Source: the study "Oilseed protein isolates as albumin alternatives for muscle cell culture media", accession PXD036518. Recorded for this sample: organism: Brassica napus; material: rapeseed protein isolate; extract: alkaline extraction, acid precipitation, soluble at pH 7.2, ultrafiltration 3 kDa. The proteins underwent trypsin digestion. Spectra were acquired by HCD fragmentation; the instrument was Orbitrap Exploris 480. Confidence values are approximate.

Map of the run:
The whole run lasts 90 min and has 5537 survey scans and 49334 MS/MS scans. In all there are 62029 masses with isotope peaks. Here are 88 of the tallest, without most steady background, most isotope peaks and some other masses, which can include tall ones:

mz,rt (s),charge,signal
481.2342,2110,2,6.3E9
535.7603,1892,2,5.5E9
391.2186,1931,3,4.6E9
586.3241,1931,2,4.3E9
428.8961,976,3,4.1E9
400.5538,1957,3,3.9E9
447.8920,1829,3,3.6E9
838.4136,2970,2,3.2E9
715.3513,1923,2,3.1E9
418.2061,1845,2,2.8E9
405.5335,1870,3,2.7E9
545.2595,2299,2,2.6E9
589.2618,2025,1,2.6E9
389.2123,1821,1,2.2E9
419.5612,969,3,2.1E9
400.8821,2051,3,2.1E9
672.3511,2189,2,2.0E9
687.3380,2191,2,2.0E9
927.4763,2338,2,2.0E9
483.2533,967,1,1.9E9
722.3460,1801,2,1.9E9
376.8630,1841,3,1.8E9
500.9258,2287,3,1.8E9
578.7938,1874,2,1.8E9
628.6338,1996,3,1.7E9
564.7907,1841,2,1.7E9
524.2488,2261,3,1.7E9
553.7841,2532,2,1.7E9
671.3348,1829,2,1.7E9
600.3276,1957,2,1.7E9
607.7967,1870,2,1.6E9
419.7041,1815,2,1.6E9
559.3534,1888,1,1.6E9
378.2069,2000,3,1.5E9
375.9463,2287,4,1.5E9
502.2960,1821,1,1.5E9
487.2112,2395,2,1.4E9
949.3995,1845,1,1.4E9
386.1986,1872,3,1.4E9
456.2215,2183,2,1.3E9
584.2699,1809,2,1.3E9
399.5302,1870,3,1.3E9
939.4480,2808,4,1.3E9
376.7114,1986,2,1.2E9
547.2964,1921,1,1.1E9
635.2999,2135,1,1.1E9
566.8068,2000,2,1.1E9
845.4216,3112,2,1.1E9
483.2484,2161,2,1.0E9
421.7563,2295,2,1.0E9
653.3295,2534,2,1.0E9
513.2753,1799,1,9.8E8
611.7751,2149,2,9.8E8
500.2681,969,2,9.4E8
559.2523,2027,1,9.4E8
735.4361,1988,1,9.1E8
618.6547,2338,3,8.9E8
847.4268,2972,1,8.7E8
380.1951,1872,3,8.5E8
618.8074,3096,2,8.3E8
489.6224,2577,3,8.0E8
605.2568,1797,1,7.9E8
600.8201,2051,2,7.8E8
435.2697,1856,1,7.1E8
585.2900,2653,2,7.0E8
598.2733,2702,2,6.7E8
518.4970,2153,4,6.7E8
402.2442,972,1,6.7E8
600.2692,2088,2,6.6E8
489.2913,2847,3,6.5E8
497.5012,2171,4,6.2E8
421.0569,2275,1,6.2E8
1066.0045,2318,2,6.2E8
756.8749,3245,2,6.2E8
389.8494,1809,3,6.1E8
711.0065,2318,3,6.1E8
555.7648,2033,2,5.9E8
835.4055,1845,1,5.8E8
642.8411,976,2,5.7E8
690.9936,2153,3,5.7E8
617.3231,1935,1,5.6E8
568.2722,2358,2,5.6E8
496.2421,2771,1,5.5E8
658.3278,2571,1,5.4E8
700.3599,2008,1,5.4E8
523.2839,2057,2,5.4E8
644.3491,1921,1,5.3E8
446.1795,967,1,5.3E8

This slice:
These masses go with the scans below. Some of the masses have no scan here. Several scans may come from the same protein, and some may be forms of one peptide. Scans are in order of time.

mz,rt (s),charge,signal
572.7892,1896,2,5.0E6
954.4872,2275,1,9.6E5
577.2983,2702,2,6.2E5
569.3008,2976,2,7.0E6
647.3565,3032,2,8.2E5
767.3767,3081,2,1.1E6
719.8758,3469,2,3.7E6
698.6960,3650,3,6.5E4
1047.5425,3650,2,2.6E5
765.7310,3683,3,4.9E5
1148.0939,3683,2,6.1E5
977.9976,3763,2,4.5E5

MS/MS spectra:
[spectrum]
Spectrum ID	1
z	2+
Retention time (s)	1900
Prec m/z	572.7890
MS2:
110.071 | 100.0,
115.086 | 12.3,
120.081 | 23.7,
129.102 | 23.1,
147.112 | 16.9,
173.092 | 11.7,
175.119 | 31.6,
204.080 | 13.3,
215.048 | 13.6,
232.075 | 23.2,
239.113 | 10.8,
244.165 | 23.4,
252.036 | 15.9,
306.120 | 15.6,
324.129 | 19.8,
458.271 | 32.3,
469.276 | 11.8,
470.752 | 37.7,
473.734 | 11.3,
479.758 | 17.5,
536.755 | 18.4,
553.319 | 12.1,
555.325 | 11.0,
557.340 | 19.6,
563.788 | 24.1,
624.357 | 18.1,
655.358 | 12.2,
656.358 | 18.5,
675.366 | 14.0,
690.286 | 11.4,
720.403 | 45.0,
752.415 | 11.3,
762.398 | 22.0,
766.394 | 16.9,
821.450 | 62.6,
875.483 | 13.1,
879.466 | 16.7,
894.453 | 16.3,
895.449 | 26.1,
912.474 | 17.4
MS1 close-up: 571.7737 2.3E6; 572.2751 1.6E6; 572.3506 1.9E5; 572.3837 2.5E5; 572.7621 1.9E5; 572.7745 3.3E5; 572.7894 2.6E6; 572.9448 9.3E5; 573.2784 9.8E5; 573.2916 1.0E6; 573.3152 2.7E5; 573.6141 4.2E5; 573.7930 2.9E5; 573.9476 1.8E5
Plausible peptides:
1) GEHTYVPVSR: confident
Source protein: hypothetical protein (BnaA03g59920D, A0A078GJV0)
Assignments:
110.07: Imm-H
175.12: y1
239.11: HT internal
306.12: b3-H2O
324.13: b3
458.27: y4
470.75: y8-H2O++
479.76: y8++
557.34: y5
563.79: precursor-H2O++
720.40: y6
821.45: y7

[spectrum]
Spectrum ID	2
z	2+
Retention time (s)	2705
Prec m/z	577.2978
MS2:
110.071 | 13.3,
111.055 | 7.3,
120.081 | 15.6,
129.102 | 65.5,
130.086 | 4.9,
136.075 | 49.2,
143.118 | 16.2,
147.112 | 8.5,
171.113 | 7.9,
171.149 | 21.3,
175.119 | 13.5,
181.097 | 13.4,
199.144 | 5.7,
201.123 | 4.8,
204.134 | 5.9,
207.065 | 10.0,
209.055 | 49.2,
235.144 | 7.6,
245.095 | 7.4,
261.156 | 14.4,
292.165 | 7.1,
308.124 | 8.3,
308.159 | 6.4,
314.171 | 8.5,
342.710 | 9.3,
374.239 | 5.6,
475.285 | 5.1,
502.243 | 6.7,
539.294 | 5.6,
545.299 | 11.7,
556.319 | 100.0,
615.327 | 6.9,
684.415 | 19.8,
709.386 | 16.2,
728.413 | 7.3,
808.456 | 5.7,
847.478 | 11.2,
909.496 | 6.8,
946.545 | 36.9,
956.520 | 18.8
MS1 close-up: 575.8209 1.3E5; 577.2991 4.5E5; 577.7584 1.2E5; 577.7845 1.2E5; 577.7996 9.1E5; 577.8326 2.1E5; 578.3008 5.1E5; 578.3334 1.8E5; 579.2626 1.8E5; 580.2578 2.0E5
Plausible peptides:
1) M(ox)PTVSFTIGGK: probable
Source protein: hypothetical protein (BnaA03g59920D, A0A078GJV0)
Assignments:
120.08: Imm-F
129.10: y1-H2O
130.09: y1-NH3
147.11: y1
181.10: b2-CH4SO
204.13: y2
245.10: b2
261.16: y3
374.24: y4
475.29: y5
545.30: precursor-CH4SO++
709.39: y7
808.46: y8
909.50: y9
Likely also present: VVDLIIHMSK (2+, m/z 577.83): b2 199.14, b3 314.17, y4 502.24, y5 615.33, y6 728.41, y8 956.52

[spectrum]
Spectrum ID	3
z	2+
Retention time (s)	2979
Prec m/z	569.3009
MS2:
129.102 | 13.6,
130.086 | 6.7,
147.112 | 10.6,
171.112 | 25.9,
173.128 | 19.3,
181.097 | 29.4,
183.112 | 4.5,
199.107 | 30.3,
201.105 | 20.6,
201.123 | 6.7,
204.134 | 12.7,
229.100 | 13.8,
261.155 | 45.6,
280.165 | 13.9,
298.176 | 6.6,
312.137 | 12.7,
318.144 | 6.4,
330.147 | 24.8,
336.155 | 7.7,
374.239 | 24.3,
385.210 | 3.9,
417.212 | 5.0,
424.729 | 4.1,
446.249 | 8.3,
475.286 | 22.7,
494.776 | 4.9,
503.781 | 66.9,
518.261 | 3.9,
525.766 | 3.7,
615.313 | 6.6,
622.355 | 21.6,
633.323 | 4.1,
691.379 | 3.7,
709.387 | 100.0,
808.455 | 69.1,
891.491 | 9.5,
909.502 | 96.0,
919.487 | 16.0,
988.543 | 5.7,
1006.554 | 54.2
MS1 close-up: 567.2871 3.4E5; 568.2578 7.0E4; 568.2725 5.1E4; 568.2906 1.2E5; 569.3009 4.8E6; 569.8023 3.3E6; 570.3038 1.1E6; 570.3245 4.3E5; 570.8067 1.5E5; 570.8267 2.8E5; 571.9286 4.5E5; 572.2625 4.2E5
Relative to scan 2, the neutral mass is about 15.99 Da lighter. Recurring here: scan 2's y1, y2, y3, y4, y5, y7, y8 and y9. Moved by the same mass: that scan's b2 to 229.10.
Plausible peptides:
1) MPTVSFTIGGK: confident
Source protein: hypothetical protein (BnaA03g59920D, A0A078GJV0)
Assignments:
129.10: y1-H2O
130.09: y1-NH3
147.11: y1
171.11: IG internal
173.13: TV-CO internal
181.10: PT-H2O internal
183.11: TV-H2O internal
199.11: PT internal
201.11: a2
201.12: TV internal
204.13: y2
229.10: b2
261.16: y3
280.17: PTV-H2O internal
298.18: PTV internal
312.14: b3-H2O
318.14: SFT-H2O internal
330.15: b3
336.16: SFT internal
374.24: y4
385.21: PTVS internal
446.25: y9-H2O++
475.29: y5
494.78: y10-H2O++
503.78: y10++
622.36: y6
633.32: PTVSFT internal
691.38: y7-H2O
709.39: y7
808.46: y8
891.49: y9-H2O
909.50: y9
988.54: y10-H2O
1006.55: y10

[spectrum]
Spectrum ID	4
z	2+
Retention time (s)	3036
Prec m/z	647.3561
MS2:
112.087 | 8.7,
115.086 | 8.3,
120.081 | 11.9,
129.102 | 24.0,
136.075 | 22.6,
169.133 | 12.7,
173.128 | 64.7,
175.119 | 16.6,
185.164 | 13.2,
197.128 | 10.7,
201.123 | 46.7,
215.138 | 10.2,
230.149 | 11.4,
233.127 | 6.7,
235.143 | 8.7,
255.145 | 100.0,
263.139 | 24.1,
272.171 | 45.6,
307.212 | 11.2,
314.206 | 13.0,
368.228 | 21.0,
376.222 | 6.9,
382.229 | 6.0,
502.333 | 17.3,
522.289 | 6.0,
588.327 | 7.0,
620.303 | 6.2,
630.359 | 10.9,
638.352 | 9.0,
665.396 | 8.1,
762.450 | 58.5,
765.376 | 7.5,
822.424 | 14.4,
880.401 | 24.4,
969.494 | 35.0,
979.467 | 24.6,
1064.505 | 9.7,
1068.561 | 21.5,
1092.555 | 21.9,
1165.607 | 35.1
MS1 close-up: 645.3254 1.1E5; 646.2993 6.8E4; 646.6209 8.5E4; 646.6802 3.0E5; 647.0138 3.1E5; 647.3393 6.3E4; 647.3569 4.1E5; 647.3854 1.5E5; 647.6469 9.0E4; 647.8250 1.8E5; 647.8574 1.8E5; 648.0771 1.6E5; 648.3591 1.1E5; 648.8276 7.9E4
Plausible peptides:
1) KPVFSFWLNR: confident
Source protein: hypothetical protein (BnaA03g59920D, A0A078GJV0)
Assignments:
112.09: Imm-R-NH3
120.08: Imm-F
175.12: y1
307.21: b3-H2O
588.33: y4
638.35: precursor-H2O++
822.42: y6
969.49: y7
1068.56: y8
1165.61: y9

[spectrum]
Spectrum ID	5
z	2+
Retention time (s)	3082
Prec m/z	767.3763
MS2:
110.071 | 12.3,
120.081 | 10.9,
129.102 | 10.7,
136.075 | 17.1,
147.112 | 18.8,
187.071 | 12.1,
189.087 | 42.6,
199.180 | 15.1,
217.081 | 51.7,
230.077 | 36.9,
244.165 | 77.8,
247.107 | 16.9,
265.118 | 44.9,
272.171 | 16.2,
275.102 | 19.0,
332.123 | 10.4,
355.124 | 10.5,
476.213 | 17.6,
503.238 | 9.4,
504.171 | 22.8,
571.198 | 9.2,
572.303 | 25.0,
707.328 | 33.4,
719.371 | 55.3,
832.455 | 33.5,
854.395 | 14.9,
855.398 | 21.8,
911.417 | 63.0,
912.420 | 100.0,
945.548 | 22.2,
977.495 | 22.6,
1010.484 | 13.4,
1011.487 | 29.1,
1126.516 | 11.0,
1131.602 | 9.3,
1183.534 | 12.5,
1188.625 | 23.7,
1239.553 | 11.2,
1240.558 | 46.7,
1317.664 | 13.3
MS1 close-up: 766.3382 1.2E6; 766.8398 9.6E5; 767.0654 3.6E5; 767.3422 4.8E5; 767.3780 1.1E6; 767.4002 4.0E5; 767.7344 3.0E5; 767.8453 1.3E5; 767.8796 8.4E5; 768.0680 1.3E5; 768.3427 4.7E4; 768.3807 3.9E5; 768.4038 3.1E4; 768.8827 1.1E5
Plausible peptides:
1) SEEGGELIFGGVDPK: confident
Source protein: hypothetical protein (BnaA03g59920D, A0A078GJV0)
Assignments:
120.08: Imm-F
129.10: y1-H2O
147.11: y1
189.09: a2
217.08: b2
244.17: y2
571.20: b6-H2O
572.30: y6
719.37: y7
832.46: y8
1131.60: y11
1188.63: y12
1317.66: y13
Likely also present: EYGGDVGFGFC(cam)APR (2+, m/z 766.33): y2 272.17, y4 503.24, y6 707.33, y7 854.40, y8 911.42, y9 1010.48, y12 1239.55

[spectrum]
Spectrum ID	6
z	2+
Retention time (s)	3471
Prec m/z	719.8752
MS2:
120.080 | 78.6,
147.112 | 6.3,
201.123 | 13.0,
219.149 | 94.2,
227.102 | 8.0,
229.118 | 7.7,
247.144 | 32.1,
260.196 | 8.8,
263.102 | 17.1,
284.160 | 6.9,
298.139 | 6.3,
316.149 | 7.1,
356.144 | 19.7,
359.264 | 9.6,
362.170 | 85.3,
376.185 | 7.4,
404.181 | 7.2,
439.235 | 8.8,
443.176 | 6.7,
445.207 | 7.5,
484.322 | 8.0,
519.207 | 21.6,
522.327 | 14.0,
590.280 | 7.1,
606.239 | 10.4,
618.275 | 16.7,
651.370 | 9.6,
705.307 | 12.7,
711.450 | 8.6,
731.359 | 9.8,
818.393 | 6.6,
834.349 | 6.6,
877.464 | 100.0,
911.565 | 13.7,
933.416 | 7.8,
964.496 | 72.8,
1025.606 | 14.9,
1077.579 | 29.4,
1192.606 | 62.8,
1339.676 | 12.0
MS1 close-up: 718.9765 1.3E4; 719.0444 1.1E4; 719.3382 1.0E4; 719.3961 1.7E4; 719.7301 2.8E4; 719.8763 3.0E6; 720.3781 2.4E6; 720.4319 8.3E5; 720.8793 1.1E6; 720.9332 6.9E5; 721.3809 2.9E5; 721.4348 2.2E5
Plausible peptides:
1) VFDLSPEEYVLK: confident
Source protein: hypothetical protein (BnaA03g59920D, A0A078GJV0)
Assignments:
120.08: Imm-F
147.11: y1
219.15: a2
227.10: PE internal
229.12: DL internal
247.14: b2
260.20: y2
263.10: FD internal
298.14: DLS-H2O internal
316.15: DLS internal
356.14: PEE internal
359.26: y3
362.17: b3
376.19: FDL internal
439.24: y7++
443.18: SPEE internal
519.21: PEEY internal
522.33: y4
618.28: PEEYV internal
651.37: y5
731.36: PEEYVL internal
877.46: y7
964.50: y8
1077.58: y9
1192.61: y10
1339.68: y11
Likely also present: ISTLNSLNLPVLR (2+, m/z 720.43): b2 201.12, y4 484.32, y6 711.45, y8 911.57, y9 1025.61

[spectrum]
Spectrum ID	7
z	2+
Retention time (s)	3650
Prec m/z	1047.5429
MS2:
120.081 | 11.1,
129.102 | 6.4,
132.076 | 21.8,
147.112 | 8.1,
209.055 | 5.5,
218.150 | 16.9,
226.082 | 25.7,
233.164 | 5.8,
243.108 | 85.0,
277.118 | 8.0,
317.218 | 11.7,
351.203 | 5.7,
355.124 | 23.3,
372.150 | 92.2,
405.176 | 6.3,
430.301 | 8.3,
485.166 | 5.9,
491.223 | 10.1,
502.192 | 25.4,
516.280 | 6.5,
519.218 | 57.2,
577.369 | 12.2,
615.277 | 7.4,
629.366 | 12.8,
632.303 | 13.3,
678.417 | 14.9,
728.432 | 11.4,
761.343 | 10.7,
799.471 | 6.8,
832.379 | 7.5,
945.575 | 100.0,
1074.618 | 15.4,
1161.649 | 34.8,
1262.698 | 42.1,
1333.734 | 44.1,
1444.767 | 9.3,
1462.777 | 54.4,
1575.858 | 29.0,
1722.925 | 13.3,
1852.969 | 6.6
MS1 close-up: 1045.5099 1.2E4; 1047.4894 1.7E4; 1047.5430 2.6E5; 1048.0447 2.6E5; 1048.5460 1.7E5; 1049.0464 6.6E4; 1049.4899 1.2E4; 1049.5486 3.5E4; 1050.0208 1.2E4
Plausible peptides:
1) NQEFIEATSEPGLTFLVAK: confident
Source protein: hypothetical protein (BnaA03g59920D, A0A078GJV0)
Assignments:
120.08: Imm-F
129.10: y1-H2O
147.11: y1
218.15: y2
226.08: b2-NH3
243.11: b2
277.12: EF internal
317.22: y3
355.12: b3-NH3
372.15: b3
405.18: QEF internal
430.30: y4
491.22: a4
502.19: b4-NH3
516.28: PGLTF internal
519.22: b4
577.37: y5
615.28: b5-NH3
629.37: PGLTFL internal
632.30: b5
678.42: y6
761.34: b6
832.38: b7
945.58: y9
1074.62: y10
1161.65: y11
1262.70: y12
1333.73: y13
1444.77: y14-H2O
1462.78: y14
1575.86: y15
1722.93: y16

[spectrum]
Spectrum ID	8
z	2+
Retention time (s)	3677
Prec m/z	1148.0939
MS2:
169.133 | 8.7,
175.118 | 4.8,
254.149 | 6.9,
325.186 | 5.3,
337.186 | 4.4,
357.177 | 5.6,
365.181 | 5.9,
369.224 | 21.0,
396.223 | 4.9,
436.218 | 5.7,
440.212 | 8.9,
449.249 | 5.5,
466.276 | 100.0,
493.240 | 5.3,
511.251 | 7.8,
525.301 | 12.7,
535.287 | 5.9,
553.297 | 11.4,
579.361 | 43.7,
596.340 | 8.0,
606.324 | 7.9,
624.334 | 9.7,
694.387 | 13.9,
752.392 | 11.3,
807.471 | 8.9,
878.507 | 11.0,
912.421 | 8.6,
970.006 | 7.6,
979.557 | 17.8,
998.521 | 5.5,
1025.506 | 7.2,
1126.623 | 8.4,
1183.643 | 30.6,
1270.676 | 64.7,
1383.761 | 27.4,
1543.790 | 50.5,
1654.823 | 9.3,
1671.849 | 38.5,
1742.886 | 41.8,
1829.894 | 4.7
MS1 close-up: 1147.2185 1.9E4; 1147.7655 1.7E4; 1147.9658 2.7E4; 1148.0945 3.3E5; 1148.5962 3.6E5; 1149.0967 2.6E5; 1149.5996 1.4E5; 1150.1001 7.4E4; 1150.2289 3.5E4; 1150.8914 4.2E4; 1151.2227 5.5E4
Plausible peptides:
1) IGEGPVAQC(cam)ISGFTALDLPPPR: confident
Source protein: hypothetical protein (BnaA03g59920D, A0A078GJV0)
Assignments:
175.12: y1
254.15: GPV internal
325.19: GPVA internal
357.18: b4
369.22: y3
396.22: PVAQ internal
436.22: b5-H2O
449.25: y4-NH3
466.28: y4
525.30: a6
535.29: b6-H2O
553.30: b6
579.36: y5
596.34: a7
606.32: b7-H2O
624.33: b7
694.39: y6
752.39: b8
807.47: y7
878.51: y8
912.42: b9
970.01: y18++
979.56: y9
998.52: y19++
1025.51: b10
1126.62: y10
1183.64: y11
1270.68: y12
1383.76: y13
1543.79: y14
1654.82: y15-NH3
1671.85: y15
1742.89: y16
1829.89: b18

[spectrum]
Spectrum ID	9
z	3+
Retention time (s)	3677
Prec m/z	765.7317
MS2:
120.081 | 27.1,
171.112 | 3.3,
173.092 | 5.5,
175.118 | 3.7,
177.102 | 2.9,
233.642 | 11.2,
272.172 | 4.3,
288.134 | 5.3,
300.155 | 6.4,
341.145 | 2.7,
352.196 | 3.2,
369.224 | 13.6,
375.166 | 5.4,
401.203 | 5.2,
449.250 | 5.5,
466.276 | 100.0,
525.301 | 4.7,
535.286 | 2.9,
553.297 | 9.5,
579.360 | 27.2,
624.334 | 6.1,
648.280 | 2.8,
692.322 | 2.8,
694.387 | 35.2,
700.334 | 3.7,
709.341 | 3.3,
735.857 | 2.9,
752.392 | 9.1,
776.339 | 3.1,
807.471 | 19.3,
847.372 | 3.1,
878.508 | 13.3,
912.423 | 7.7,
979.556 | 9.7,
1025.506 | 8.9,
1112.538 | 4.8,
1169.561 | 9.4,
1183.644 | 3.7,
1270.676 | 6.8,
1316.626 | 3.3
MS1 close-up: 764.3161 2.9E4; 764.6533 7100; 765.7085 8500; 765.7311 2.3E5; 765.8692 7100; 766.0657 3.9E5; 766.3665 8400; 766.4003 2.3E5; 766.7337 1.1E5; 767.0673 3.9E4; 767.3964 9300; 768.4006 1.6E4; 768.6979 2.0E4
The same neutral mass as scan 8, in a different charge state and at about the same time. Shared peaks include that scan's y4, y5, y6, y7, y8, y9, y11 and y12.
Plausible peptides:
1) IGEGPVAQC(cam)ISGFTALDLPPPR: confident
Source protein: hypothetical protein (BnaA03g59920D, A0A078GJV0)
Assignments:
120.08: Imm-F
171.11: b2
173.09: TA internal
175.12: y1
233.64: y4++
272.17: y2
300.16: b3
341.15: GEGP internal
352.20: y3-NH3
369.22: y3
401.20: TALD internal
449.25: y4-NH3
466.28: y4
525.30: a6
535.29: b6-H2O
553.30: b6
579.36: y5
624.33: b7
694.39: y6
752.39: b8
807.47: y7
878.51: y8
912.42: b9
979.56: y9
1025.51: b10
1112.54: b11
1169.56: b12
1183.64: y11
1270.68: y12
1316.63: b13

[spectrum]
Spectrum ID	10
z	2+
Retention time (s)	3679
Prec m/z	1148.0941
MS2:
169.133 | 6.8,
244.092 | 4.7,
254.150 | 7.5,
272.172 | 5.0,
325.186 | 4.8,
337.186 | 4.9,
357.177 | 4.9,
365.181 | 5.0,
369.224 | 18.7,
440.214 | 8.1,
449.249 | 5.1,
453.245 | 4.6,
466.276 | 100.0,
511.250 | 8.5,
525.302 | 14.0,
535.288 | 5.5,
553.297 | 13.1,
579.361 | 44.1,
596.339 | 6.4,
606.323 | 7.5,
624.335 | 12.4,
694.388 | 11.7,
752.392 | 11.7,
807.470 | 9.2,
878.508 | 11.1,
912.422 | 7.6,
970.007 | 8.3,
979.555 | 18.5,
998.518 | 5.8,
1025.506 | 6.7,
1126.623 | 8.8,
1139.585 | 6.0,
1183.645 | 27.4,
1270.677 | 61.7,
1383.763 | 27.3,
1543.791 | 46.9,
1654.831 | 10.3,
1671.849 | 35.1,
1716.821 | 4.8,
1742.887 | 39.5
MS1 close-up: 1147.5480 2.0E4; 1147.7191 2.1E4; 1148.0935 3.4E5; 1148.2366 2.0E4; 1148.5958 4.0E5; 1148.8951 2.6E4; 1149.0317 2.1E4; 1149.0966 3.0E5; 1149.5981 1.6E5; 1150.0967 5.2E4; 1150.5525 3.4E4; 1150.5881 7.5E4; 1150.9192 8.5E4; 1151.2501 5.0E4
Same neutral mass as scan 9, in a different charge state and at about the same time. The peaks in common include that scan's y4, y5, y6, y7, y8, y9, y11 and y12.
Plausible peptides:
1) IGEGPVAQC(cam)ISGFTALDLPPPR: confident
Source protein: hypothetical protein (BnaA03g59920D, A0A078GJV0)
Assignments:
244.09: GEG internal
254.15: GPV internal
272.17: y2
325.19: GPVA internal
357.18: b4
369.22: y3
449.25: y4-NH3
466.28: y4
525.30: a6
535.29: b6-H2O
553.30: b6
579.36: y5
596.34: a7
606.32: b7-H2O
624.34: b7
694.39: y6
752.39: b8
807.47: y7
878.51: y8
912.42: b9
970.01: y18++
979.56: y9
998.52: y19++
1025.51: b10
1126.62: y10
1139.59: precursor-NH3++
1183.65: y11
1270.68: y12
1383.76: y13
1543.79: y14
1654.83: y15-NH3
1671.85: y15
1716.82: b17
1742.89: y16

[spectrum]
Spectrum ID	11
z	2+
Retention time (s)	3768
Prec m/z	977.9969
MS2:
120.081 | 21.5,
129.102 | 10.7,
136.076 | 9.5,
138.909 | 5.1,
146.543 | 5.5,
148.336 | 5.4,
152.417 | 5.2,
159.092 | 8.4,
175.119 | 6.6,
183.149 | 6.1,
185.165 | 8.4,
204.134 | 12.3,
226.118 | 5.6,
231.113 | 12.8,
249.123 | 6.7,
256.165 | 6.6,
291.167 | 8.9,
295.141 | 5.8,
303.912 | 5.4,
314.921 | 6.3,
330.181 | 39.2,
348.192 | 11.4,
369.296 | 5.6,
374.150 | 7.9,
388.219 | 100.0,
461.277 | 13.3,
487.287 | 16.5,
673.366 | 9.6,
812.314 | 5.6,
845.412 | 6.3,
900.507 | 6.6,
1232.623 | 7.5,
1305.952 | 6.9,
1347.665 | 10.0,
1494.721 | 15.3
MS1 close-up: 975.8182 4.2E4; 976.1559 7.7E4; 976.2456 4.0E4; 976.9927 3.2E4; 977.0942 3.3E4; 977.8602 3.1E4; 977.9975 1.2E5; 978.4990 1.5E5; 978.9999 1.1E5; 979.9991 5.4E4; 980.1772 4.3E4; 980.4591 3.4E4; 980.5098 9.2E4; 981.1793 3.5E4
Plausible peptides:
1) FTVIFDTGSSNLWVPSGK: confident
Source protein: hypothetical protein (BnaA03g59920D, A0A078GJV0)
Assignments:
120.08: Imm-F
129.10: y1-H2O
159.09: Imm-W
204.13: y2
231.11: b2-H2O
249.12: b2
291.17: y3
330.18: b3-H2O
348.19: b3
388.22: y4
461.28: b4
487.29: y5
673.37: y6
1232.62: y12
1347.67: y13
1494.72: y14

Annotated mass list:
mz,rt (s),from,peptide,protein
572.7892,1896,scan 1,GEHTYVPVSR,hypothetical protein (A0A078GJV0)
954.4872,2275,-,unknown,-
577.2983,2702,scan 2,M(ox)PTVSFTIGGK,hypothetical protein (A0A078GJV0)
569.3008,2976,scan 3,MPTVSFTIGGK,hypothetical protein (A0A078GJV0)
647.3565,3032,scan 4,KPVFSFWLNR,hypothetical protein (A0A078GJV0)
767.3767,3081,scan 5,SEEGGELIFGGVDPK,hypothetical protein (A0A078GJV0)
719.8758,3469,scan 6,VFDLSPEEYVLK,hypothetical protein (A0A078GJV0)
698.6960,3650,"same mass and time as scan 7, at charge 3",NQEFIEATSEPGLTFLVAK,hypothetical protein (A0A078GJV0)
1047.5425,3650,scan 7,NQEFIEATSEPGLTFLVAK,hypothetical protein (A0A078GJV0)
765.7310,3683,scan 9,IGEGPVAQC(cam)ISGFTALDLPPPR,hypothetical protein (A0A078GJV0)
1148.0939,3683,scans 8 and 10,IGEGPVAQC(cam)ISGFTALDLPPPR,hypothetical protein (A0A078GJV0)
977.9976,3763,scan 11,FTVIFDTGSSNLWVPSGK,hypothetical protein (A0A078GJV0)

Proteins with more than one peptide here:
- Scans 1, 2, 3, 4, 5, 6, 7, 8, 9, 10 and 11: 8 peptides of hypothetical protein (BnaA03g59920D, A0A078GJV0). These scans cover residues 98-115, 170-188, 222-231, 235-249, 253-262 and 436-480 of its 511 residues.